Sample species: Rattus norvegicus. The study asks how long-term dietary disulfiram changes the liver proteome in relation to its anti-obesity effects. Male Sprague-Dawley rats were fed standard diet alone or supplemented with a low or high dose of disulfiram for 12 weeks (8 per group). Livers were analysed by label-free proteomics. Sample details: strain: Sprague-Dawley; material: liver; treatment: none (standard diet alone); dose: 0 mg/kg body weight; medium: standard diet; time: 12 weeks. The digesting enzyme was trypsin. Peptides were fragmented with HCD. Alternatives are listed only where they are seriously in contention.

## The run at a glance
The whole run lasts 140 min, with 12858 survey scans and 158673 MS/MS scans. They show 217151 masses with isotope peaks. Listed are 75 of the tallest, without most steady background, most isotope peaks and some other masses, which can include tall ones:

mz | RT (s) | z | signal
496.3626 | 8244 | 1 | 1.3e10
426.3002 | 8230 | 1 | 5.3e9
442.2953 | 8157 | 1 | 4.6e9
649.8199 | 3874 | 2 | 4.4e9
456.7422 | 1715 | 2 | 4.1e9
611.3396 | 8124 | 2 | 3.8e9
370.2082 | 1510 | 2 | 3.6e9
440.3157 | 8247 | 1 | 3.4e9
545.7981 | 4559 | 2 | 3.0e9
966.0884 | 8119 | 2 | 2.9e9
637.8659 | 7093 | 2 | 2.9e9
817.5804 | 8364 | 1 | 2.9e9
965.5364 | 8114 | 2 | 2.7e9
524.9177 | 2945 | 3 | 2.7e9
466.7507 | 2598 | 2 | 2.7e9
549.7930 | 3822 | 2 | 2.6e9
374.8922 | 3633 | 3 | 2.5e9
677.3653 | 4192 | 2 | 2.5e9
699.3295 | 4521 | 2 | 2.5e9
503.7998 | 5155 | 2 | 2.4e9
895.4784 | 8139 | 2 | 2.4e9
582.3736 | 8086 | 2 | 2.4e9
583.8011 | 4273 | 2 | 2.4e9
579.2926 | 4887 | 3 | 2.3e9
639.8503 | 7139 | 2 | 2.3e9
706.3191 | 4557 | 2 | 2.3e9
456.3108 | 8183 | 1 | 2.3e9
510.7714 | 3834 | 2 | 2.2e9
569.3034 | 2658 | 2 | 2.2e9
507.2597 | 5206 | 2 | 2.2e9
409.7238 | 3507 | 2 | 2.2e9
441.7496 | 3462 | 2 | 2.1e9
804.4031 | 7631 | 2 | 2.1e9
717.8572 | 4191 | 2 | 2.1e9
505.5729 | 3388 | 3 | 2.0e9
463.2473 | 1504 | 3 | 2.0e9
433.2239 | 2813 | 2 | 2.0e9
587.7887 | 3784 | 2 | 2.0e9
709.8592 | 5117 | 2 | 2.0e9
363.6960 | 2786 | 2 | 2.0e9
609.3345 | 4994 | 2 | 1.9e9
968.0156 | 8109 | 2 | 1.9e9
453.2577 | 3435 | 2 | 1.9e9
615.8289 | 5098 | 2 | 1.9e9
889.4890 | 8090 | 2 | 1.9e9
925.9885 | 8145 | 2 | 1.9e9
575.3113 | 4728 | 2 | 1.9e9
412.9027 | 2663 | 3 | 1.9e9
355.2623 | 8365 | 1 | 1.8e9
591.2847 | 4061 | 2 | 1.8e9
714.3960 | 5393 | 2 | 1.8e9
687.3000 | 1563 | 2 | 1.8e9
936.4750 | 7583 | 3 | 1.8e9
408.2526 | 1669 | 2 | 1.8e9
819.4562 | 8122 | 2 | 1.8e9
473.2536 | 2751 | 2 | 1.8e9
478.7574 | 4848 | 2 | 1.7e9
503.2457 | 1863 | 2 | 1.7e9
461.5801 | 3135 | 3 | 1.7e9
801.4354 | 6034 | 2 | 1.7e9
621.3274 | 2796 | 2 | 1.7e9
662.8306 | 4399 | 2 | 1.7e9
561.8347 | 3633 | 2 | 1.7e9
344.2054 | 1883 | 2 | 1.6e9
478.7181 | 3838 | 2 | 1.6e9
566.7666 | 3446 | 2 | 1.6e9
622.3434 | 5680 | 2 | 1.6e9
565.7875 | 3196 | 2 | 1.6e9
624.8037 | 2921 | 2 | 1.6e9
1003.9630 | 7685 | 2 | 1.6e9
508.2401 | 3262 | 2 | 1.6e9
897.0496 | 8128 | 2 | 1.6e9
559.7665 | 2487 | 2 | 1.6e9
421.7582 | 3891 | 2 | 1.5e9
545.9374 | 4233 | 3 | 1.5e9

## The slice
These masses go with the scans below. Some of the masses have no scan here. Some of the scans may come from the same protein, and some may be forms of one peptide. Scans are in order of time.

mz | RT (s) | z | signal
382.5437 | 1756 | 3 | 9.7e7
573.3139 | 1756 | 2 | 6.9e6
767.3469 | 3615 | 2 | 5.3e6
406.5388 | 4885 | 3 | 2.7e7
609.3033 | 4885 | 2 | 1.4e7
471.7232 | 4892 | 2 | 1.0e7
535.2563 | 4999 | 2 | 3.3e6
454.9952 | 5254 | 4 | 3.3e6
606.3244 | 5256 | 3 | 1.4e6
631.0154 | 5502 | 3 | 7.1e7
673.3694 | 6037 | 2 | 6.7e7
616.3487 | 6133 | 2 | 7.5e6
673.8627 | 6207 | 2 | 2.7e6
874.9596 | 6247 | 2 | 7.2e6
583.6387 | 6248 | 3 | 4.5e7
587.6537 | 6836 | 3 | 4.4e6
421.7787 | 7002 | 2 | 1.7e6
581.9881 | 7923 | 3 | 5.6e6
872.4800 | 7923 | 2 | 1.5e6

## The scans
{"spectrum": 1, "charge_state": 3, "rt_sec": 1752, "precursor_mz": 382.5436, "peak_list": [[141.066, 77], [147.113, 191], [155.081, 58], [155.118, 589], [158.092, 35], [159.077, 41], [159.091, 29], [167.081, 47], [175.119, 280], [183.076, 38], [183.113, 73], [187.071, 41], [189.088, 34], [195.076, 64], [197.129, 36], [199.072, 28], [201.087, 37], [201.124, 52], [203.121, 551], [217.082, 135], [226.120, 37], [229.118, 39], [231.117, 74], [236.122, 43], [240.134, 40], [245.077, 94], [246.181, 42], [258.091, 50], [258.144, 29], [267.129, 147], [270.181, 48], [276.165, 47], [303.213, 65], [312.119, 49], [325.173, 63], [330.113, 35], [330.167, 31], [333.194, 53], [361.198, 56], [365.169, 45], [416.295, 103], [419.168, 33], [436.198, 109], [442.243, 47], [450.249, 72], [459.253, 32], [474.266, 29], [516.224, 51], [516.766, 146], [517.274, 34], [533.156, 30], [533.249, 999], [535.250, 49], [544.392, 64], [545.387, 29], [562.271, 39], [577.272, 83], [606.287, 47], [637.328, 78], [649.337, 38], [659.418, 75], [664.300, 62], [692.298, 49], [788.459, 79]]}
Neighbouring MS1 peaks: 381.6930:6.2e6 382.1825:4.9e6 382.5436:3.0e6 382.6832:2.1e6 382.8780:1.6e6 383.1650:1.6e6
Sequences that fit:
1) LDEEDKLKR | 99%
From: Kynureninase (Kynu, P70712)
Fragment ions: [(175.119, "y_1"), (303.213, "y_2"), (416.295, "y_3"), (544.392, "y_4"), (659.418, "y_5"), (788.459, "y_6"), (459.253, "y_7^2"), (516.766, "y_8^2"), (229.118, "b_2"), (158.092, "y_1-NH3"), (450.249, "y_7-H2O^2"), (201.124, "a_2"), (330.167, "a_3")]

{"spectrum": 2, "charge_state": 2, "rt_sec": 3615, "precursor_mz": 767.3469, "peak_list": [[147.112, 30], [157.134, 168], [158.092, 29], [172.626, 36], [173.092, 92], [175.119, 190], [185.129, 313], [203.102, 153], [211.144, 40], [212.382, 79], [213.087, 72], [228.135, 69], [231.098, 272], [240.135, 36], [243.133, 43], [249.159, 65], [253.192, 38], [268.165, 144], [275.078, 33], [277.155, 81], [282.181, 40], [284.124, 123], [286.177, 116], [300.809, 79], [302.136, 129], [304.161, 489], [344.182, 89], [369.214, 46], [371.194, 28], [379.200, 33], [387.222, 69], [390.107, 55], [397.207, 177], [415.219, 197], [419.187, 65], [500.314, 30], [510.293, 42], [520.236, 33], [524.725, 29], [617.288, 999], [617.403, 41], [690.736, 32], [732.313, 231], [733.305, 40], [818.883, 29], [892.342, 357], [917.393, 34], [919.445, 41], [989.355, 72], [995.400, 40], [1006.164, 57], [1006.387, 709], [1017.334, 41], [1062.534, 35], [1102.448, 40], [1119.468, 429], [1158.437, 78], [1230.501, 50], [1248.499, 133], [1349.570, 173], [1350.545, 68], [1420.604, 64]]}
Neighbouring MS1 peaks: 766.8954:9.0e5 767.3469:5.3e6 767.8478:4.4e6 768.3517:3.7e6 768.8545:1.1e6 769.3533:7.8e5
Sequences that fit:
1) IATELNC(cam)DPTDER | 99%
From: Kynureninase (Kynu, P70712)
Fragment ions: [(175.119, "y_1"), (304.161, "y_2"), (419.187, "y_3"), (520.236, "y_4"), (617.288, "y_5"), (732.313, "y_6"), (892.342, "y_7"), (1006.387, "y_8"), (1119.468, "y_9"), (1248.499, "y_10"), (1349.570, "y_11"), (1420.604, "y_12"), (185.129, "b_2"), (286.177, "b_3"), (415.219, "b_4"), (917.393, "b_8"), (158.092, "y_1-NH3"), (989.355, "y_8-NH3"), (1102.448, "y_9-NH3"), (1230.501, "y_10-H2O"), (268.165, "b_3-H2O"), (397.207, "b_4-H2O"), (510.293, "b_5-H2O"), (157.134, "a_2"), (387.222, "a_4"), (173.092, "AT internal"), (203.102, "TE-CO internal"), (213.087, "DP internal"), (228.135, "LN internal"), (231.098, "TE internal"), (243.133, "EL internal"), (275.078, "NC(cam) internal"), (284.124, "ATE-H2O internal"), (302.136, "ATE internal"), (344.182, "TEL internal"), (390.107, "NC(cam)D internal")]

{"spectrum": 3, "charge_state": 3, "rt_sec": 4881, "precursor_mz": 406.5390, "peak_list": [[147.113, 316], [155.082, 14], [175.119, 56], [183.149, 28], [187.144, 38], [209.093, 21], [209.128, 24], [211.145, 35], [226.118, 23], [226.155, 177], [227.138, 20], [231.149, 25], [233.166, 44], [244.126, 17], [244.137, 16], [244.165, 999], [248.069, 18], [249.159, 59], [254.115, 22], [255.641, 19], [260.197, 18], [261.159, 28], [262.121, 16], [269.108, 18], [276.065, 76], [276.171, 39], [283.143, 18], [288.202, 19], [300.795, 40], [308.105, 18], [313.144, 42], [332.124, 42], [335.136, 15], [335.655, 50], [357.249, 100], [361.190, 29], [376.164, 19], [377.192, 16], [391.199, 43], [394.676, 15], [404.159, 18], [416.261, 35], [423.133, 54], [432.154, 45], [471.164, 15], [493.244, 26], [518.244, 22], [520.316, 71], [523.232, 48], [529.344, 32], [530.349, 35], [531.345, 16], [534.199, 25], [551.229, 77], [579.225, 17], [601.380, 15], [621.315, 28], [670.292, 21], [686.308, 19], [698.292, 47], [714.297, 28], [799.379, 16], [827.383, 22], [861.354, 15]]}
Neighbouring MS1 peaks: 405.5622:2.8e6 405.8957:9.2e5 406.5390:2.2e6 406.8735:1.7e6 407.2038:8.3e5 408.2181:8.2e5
Sequences that fit:
1) FKDC(cam)FYIPK | 99%
From: Kynureninase (Kynu, P70712)
Fragment ions: [(147.113, "y_1"), (244.165, "y_2"), (357.249, "y_3"), (520.316, "y_4"), (276.171, "b_2"), (391.199, "b_3"), (551.229, "b_4"), (698.292, "b_5"), (861.354, "b_6"), (226.155, "y_2-H2O"), (227.138, "y_2-NH3"), (534.199, "b_4-NH3"), (523.232, "a_4"), (183.149, "IP-CO internal"), (211.145, "IP internal"), (248.069, "DC(cam)-CO internal"), (276.065, "DC(cam) internal"), (308.105, "C(cam)F internal"), (404.159, "KDC(cam) internal"), (423.133, "DC(cam)F internal")]

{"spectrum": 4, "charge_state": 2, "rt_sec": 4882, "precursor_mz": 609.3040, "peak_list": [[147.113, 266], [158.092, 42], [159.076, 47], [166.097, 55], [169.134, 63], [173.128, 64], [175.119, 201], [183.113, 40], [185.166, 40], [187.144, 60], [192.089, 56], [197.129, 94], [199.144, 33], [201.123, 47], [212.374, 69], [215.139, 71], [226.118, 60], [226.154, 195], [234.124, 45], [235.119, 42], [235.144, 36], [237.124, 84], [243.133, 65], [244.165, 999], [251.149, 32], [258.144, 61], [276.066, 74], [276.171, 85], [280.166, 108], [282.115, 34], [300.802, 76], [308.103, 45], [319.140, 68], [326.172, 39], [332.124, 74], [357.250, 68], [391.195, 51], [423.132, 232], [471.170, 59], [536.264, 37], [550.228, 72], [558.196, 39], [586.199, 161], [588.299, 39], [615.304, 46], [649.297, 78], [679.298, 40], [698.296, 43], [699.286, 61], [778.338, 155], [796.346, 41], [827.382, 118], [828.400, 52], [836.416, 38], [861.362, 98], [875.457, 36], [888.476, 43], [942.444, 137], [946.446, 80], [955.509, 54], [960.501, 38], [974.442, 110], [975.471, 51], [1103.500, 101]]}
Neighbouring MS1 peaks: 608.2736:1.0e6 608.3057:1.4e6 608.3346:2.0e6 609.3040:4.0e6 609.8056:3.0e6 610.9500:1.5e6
The same neutral mass as scan 3, in a different charge state and at about the same time. The peaks in common include scan 3's b_2, b_3, b_5, b_6, y_1, y_2 and y_3.
Sequences that fit:
1) FKDC(cam)FYIPK | 99%
From: Kynureninase (Kynu, P70712)
Fragment ions: [(147.113, "y_1"), (244.165, "y_2"), (357.250, "y_3"), (942.444, "y_7"), (276.171, "b_2"), (391.195, "b_3"), (698.296, "b_5"), (861.362, "b_6"), (974.442, "b_7"), (226.154, "y_2-H2O"), (946.446, "a_7"), (423.132, "DC(cam)F internal"), (471.170, "C(cam)FY internal"), (586.199, "DC(cam)FY internal")]

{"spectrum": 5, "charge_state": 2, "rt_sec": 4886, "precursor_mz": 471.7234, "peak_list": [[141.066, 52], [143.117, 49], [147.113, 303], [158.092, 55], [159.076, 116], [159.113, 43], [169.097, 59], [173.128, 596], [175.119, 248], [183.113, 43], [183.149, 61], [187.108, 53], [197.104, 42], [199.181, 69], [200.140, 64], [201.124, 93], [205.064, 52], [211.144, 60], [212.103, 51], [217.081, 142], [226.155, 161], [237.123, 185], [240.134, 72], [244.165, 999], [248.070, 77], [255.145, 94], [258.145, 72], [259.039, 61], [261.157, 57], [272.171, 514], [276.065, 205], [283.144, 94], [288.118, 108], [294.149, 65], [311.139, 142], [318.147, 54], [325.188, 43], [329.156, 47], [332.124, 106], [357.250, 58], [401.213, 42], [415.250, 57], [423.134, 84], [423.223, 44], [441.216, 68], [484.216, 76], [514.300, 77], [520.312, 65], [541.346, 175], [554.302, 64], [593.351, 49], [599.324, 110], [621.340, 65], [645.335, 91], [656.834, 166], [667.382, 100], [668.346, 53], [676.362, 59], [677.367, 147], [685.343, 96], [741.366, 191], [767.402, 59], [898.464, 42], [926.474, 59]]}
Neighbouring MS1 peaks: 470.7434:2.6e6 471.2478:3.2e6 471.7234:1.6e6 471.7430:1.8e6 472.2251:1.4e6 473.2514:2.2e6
Against scan 4, the neutral mass is about 275.16 Da lighter. The peaks in common include that scan's y_1, y_2 and y_3. Moved by the same mass: that scan's b_5 to 423.134 (b_3 here).
Sequences that fit:
1) DC(cam)FYIPK | 99%
From: Kynureninase (Kynu, P70712)
Fragment ions: [(147.113, "y_1"), (244.165, "y_2"), (357.250, "y_3"), (520.312, "y_4"), (667.382, "y_5"), (276.065, "b_2"), (423.134, "b_3"), (226.155, "y_2-H2O"), (248.070, "a_2")]

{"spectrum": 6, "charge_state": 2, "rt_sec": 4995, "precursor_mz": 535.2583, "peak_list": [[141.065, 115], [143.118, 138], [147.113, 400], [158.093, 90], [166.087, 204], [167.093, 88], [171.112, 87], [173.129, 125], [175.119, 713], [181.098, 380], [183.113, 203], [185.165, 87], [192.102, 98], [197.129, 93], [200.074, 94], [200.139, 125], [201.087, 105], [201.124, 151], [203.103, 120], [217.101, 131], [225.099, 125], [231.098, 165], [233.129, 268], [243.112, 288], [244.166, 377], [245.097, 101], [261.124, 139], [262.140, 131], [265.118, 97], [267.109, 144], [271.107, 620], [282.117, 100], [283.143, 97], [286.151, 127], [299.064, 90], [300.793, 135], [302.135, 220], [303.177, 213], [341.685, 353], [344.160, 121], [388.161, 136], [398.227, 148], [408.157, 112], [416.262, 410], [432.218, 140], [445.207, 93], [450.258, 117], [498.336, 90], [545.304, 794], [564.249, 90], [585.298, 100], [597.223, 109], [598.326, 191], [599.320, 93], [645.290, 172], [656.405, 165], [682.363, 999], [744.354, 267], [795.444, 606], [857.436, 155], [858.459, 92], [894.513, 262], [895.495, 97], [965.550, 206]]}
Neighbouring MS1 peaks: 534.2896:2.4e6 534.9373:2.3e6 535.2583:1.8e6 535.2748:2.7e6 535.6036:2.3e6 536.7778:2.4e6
Sequences that fit: no peptide assigned
A peptide near this m/z would explain some peaks: M(ox)PYTEAVIHEIQR (3+), giving y_1 175.119, b_2 245.097, y_2 303.177, b_3 408.157, y_3 416.262, y_4 545.304, y_5 682.363, y_6 795.444, y_7 894.513, y_8 965.550

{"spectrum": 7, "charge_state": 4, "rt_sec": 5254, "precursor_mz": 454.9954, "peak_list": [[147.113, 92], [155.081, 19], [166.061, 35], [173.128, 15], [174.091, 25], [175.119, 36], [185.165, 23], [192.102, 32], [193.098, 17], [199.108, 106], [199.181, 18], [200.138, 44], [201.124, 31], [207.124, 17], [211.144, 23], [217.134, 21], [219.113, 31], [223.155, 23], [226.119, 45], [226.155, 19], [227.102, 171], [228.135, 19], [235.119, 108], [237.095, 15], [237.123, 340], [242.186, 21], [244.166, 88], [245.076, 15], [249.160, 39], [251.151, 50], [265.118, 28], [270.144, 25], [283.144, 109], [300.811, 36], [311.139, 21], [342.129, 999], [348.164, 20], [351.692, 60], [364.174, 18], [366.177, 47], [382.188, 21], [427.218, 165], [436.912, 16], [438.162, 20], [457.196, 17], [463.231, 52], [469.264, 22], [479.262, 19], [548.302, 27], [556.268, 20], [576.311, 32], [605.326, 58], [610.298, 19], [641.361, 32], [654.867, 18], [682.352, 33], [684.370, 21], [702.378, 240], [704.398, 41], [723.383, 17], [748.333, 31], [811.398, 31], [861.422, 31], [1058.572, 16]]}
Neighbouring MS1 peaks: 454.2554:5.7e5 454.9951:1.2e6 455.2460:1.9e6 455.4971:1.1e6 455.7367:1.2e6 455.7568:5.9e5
Sequences that fit:
1) TYFPHLDLKPGSSQVK | 99%
From: Globin d1 (Hbq1b, A0A1K0GGD5)
Fragment ions: [(147.113, "y_1"), (548.302, "y_5"), (605.326, "y_6"), (702.378, "y_7"), (351.692, "y_7^2"), (654.867, "y_12^2"), (436.912, "y_12^3"), (469.264, "y_13^3"), (265.118, "b_2"), (684.370, "y_7-H2O"), (237.123, "a_2"), (366.177, "HLD internal"), (382.188, "FPH internal"), (463.231, "PHLD internal"), (479.262, "HLDL internal"), (576.311, "PHLDL internal")]

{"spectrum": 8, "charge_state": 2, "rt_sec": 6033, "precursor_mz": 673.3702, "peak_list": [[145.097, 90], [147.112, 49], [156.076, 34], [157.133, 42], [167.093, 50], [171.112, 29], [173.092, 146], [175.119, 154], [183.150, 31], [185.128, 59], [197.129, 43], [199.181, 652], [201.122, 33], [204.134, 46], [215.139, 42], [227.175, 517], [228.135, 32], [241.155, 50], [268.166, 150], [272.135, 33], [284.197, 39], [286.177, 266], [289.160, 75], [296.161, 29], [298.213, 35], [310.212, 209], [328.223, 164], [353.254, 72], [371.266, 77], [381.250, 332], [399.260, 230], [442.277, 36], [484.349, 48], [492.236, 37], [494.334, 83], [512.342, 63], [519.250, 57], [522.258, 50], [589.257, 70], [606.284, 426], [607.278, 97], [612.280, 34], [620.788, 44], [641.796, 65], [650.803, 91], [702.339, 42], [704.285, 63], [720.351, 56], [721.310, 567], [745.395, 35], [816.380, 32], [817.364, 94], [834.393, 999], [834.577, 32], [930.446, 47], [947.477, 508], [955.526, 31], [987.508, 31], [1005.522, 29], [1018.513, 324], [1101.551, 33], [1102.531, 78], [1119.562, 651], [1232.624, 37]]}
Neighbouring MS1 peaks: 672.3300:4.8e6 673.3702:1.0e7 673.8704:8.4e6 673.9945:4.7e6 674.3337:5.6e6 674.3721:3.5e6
Sequences that fit:
1) LLTAILDSTERN | 99%
From: Kynureninase (Kynu, P70712)
Fragment ions: [(289.160, "y_2"), (519.250, "y_4"), (606.284, "y_5"), (721.310, "y_6"), (834.393, "y_7"), (947.477, "y_8"), (1018.513, "y_9"), (1119.562, "y_10"), (227.175, "b_2"), (328.223, "b_3"), (399.260, "b_4"), (512.342, "b_5"), (272.135, "y_2-NH3"), (589.257, "y_5-NH3"), (704.285, "y_6-NH3"), (816.380, "y_7-H2O"), (817.364, "y_7-NH3"), (930.446, "y_8-NH3"), (1101.551, "y_10-H2O"), (1102.531, "y_10-NH3"), (310.212, "b_3-H2O"), (381.250, "b_4-H2O"), (494.334, "b_5-H2O"), (199.181, "a_2"), (371.266, "a_4"), (484.349, "a_5"), (145.097, "TA-CO internal"), (157.133, "AI-CO internal"), (173.092, "TA internal"), (185.128, "AI internal"), (197.129, "LT-H2O internal"), (215.139, "LT internal"), (268.166, "LTA-H2O internal"), (286.177, "LTA internal"), (298.213, "AIL internal")]

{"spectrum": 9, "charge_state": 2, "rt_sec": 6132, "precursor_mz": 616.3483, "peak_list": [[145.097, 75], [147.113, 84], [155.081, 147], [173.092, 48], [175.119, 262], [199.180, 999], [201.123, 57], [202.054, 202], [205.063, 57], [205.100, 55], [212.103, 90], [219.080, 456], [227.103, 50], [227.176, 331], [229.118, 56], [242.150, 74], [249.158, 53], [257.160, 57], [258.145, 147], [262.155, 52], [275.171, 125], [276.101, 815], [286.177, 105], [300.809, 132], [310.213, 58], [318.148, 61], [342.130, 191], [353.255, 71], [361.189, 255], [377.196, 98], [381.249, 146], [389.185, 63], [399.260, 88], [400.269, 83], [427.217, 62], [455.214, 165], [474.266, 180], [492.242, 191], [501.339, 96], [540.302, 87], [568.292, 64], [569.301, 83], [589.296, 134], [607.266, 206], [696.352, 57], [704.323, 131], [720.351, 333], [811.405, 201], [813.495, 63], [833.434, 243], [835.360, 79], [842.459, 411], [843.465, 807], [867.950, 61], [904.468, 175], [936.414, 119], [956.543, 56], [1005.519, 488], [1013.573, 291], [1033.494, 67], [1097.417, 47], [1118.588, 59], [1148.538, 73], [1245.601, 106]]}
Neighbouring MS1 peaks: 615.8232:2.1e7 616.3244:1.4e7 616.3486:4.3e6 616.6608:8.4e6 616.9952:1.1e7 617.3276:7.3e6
Relative to scan 8, the neutral mass is about 114.04 Da lighter. Shared peaks include that scan's b_2 and b_4. Shifted by that mass: scan 8's y_2 to 175.119 (y_1 here), y_5 to 492.242 (y_4 here), y_6 to 607.266 (y_5 here), y_7 to 720.351 (y_6 here), y_8 to 833.434 (y_7 here).
Sequences that fit:
1) LLTAILDSTER | 99%
From: Kynureninase (Kynu, P70712)
Fragment ions: [(175.119, "y_1"), (492.242, "y_4"), (607.266, "y_5"), (720.351, "y_6"), (833.434, "y_7"), (904.468, "y_8"), (1005.519, "y_9"), (227.176, "b_2"), (399.260, "b_4"), (310.213, "b_3-H2O"), (381.249, "b_4-H2O"), (199.180, "a_2"), (286.177, "LTA internal")]
Further peaks fit a co-eluting peptide: AM(ox)GLPEDLIQK (2+), giving y_1 147.113, b_2 219.080, y_2 275.171, b_3 276.101, b_4 389.185, y_4 501.339, y_7 842.459

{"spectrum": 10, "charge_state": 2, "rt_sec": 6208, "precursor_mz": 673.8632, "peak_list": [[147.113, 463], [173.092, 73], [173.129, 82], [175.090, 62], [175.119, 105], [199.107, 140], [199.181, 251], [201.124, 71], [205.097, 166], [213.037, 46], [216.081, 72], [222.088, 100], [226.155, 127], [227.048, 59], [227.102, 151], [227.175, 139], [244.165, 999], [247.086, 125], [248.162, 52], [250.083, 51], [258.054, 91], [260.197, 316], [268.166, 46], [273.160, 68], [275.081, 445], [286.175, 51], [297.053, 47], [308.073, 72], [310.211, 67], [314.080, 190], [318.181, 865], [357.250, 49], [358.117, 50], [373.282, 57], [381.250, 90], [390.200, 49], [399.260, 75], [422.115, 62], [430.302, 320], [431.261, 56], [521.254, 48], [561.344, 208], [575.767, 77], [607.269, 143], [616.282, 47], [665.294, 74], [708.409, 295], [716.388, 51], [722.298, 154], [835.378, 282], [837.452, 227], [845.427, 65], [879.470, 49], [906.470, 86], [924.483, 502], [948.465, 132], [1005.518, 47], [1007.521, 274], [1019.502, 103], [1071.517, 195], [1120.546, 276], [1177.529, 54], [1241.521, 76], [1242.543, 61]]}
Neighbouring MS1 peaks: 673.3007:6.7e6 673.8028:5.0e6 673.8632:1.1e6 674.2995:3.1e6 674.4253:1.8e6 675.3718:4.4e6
Against scan 8, the neutral mass is about 0.99 Da heavier. Recurring here: scan 8's b_2 and b_4. Shifted by that mass: that scan's y_5 to 607.269, y_6 to 722.298, y_7 to 835.378, y_8 to 948.465, y_9 to 1019.502.
Sequences that fit:
1) LLTAILDSTERN(deam) | 98%
From: Kynureninase (Kynu, P70712)
Fragment ions: [(607.269, "y_5"), (722.298, "y_6"), (835.378, "y_7"), (948.465, "y_8"), (1019.502, "y_9"), (1120.546, "y_10"), (227.175, "b_2"), (399.260, "b_4"), (310.211, "b_3-H2O"), (381.250, "b_4-H2O"), (199.181, "a_2")]

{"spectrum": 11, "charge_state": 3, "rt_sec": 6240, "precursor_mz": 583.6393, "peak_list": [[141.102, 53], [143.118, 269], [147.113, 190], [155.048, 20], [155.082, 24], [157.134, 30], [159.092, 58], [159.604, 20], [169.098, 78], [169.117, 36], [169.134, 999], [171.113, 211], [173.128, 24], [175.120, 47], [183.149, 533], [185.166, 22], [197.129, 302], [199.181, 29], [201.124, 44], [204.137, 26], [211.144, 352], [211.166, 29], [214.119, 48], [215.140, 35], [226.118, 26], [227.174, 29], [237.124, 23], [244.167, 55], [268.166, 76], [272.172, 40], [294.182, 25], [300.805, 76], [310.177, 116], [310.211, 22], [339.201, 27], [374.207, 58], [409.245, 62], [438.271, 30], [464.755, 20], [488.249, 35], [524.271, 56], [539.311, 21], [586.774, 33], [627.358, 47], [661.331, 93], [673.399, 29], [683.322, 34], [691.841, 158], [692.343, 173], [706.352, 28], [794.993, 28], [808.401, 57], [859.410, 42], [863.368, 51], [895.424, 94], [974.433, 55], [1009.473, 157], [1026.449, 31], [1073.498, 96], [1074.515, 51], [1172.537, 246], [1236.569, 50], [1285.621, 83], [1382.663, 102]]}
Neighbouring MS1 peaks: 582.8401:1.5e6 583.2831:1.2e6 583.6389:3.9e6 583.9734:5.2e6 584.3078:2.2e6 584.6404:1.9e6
Sequences that fit:
1) VAPVPLYNSFHDVYK | 99%
From: Kynureninase (Kynu, P70712)
Fragment ions: [(147.113, "y_1"), (310.177, "y_2"), (409.245, "y_3"), (524.271, "y_4"), (661.331, "y_5"), (808.401, "y_6"), (895.424, "y_7"), (1009.473, "y_8"), (1172.537, "y_9"), (586.774, "y_9^2"), (1285.621, "y_10"), (1382.663, "y_11"), (691.841, "y_11^2"), (171.113, "b_2"), (268.166, "b_3"), (683.322, "y_11-NH3^2"), (143.118, "a_2"), (294.182, "PVP internal"), (310.211, "VPL internal"), (374.207, "PLY internal"), (488.249, "PLYN internal"), (692.343, "y_11^2+i")]

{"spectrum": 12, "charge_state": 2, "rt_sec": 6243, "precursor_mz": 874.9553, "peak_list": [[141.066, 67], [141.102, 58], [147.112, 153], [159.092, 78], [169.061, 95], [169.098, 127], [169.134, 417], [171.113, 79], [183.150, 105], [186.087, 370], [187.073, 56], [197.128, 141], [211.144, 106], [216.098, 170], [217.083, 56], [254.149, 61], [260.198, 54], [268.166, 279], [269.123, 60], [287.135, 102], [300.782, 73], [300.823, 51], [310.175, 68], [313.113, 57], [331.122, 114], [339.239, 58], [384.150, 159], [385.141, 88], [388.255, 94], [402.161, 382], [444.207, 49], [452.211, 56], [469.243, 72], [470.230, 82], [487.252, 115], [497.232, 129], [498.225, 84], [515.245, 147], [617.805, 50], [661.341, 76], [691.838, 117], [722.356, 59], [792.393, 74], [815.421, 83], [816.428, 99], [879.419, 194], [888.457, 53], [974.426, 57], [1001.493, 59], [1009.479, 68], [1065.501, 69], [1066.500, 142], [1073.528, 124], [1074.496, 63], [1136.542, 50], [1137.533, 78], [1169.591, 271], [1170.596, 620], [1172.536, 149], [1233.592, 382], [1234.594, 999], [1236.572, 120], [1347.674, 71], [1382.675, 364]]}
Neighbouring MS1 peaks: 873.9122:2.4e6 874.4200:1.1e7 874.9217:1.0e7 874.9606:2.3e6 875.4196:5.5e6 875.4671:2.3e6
Same neutral mass as scan 11, at another charge and at about the same time. The peaks in common include that scan's b_2, b_3, y_1, y_2, y_8, y_9, y_11 and y_11^2.
Sequences that fit:
1) VAPVPLYNSFHDVYK | 99%
From: Kynureninase (Kynu, P70712)
Fragment ions: [(147.112, "y_1"), (310.175, "y_2"), (1009.479, "y_8"), (1172.536, "y_9"), (1382.675, "y_11"), (691.838, "y_11^2"), (171.113, "b_2"), (268.166, "b_3")]
Further peaks fit a co-eluting peptide: ANTDLPAWSAAM(ox)DAGLK (2+), giving b_2 186.087, y_2 260.198, b_3 287.135, y_4 388.255, b_4 402.161, b_5 515.245, y_8 792.393, y_9 879.419, y_10 1065.501, y_11 1136.542, y_12 1233.592

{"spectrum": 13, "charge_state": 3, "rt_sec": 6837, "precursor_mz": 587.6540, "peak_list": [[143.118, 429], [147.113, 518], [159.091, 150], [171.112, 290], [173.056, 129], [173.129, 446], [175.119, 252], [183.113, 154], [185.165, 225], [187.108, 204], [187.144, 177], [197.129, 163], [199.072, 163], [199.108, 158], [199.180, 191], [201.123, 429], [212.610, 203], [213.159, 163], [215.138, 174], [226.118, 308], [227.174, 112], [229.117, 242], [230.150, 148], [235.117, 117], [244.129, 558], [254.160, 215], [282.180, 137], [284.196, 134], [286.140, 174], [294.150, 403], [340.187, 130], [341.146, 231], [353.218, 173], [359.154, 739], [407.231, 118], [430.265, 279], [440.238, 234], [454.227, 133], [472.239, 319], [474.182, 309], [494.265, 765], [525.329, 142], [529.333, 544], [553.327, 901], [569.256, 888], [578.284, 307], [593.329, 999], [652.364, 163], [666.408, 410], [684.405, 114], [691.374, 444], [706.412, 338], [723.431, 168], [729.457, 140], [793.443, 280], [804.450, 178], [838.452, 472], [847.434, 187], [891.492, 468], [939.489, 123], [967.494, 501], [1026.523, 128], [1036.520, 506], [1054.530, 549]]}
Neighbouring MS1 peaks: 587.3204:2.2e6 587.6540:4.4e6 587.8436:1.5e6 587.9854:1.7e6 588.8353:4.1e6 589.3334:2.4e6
Sequences that fit:
1) RPWIIGDESIVSLM(ox)K selected as M+1 | 99%
From: Kynureninase (Kynu, P70712)
Fragment ions: [(147.113, "y_1"), (294.150, "y_2"), (407.231, "y_3"), (494.265, "y_4"), (593.329, "y_5"), (706.412, "y_6"), (793.443, "y_7"), (254.160, "b_2"), (440.238, "b_3"), (553.327, "b_4"), (666.408, "b_5"), (723.431, "b_6"), (838.452, "b_7"), (967.494, "b_8"), (1054.530, "b_9"), (230.150, "y_2-CH4SO"), (430.265, "y_4-CH4SO"), (529.333, "y_5-CH4SO"), (353.218, "b_6-H2O^2"), (1036.520, "b_9-H2O"), (525.329, "a_4"), (284.196, "IIG internal"), (286.140, "IGD internal"), (159.091, "immonium W")]

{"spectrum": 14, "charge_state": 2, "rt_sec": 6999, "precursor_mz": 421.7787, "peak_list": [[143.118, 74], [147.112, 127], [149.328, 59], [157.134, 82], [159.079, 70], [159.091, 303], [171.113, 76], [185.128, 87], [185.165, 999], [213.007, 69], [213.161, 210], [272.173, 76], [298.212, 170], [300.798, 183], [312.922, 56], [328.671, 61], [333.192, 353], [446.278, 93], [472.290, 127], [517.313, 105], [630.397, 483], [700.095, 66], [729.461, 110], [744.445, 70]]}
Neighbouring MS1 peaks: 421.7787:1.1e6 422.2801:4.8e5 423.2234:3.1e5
Sequences that fit:
1) LVLALWK | 99%
From: Globin d1 (Hbq1b, A0A1K0GGD5)
Fragment ions: [(147.112, "y_1"), (333.192, "y_2"), (446.278, "y_3"), (517.313, "y_4"), (630.397, "y_5"), (729.461, "y_6"), (213.161, "b_2"), (185.165, "a_2"), (157.134, "LA-CO internal"), (185.128, "LA internal"), (298.212, "LAL internal"), (159.091, "immonium W")]

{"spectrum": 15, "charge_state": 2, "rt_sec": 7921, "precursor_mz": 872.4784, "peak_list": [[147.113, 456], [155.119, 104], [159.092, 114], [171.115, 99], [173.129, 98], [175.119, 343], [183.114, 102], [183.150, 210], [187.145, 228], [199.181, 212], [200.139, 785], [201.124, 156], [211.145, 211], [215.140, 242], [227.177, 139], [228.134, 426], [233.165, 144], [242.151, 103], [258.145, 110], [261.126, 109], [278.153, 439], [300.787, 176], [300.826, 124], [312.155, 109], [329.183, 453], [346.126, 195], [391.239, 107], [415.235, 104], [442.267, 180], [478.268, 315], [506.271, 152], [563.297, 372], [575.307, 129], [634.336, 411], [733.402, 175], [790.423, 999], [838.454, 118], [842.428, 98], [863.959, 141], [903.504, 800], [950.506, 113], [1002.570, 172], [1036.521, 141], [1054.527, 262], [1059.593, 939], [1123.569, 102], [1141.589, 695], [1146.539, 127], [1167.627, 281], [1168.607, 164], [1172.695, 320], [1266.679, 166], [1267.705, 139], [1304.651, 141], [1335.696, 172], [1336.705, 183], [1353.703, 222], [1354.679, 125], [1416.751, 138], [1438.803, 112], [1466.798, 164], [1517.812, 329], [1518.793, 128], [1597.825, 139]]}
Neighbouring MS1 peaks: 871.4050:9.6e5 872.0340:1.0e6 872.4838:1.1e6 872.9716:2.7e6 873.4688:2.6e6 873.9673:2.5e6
Sequences that fit:
1) RPWIIGDESIVSLMK | 99%
From: Kynureninase (Kynu, P70712)
Fragment ions: [(147.113, "y_1"), (278.153, "y_2"), (391.239, "y_3"), (478.268, "y_4"), (838.454, "b_7"), (1054.527, "b_9"), (1167.627, "b_10"), (1266.679, "b_11"), (1353.703, "b_12"), (1466.798, "b_13"), (1597.825, "b_14"), (261.126, "y_2-NH3"), (1036.521, "b_9-H2O"), (575.307, "b_10-H2O^2"), (1335.696, "b_12-H2O"), (1336.705, "b_12-NH3"), (790.423, "b_14-H2O^2"), (1438.803, "a_13"), (863.959, "p-NH3^2"), (159.092, "immonium W")]

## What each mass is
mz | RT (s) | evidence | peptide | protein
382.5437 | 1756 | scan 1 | LDEEDKLKR | Kynu
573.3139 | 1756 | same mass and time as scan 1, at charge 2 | LDEEDKLKR | Kynu
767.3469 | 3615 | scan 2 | IATELNC(cam)DPTDER | Kynu
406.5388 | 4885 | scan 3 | FKDC(cam)FYIPK | Kynu
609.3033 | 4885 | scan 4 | FKDC(cam)FYIPK | Kynu
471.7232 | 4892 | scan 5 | DC(cam)FYIPK | Kynu
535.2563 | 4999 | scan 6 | not assigned | -
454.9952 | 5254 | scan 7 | TYFPHLDLKPGSSQVK | Hbq1b
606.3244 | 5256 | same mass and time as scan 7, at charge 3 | TYFPHLDLKPGSSQVK | Hbq1b
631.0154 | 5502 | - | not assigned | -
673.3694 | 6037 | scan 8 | LLTAILDSTERN | Kynu
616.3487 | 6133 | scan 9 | LLTAILDSTER | Kynu
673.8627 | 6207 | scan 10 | LLTAILDSTERN(deam) | Kynu
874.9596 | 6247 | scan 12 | VAPVPLYNSFHDVYK | Kynu
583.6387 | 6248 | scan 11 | VAPVPLYNSFHDVYK | Kynu
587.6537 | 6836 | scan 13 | RPWIIGDESIVSLM(ox)K selected as M+1 | Kynu
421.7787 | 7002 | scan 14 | LVLALWK | Hbq1b
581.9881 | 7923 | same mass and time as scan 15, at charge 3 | RPWIIGDESIVSLMK | Kynu
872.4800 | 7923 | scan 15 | RPWIIGDESIVSLMK | Kynu

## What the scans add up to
- Scans 1, 2, 3, 4, 5, 8, 9, 10, 11, 12, 13 and 15: 8 peptides of Kynureninase (Kynu, P70712). These scans cover residues 16-28, 33-50, 107-121, 435-449 and 453-464 of its 464 residues.
- Scans 7 and 14: 2 peptides of Globin d1 (Hbq1b, A0A1K0GGD5). These scans cover residues 71-77 and 103-118 of its 203 residues.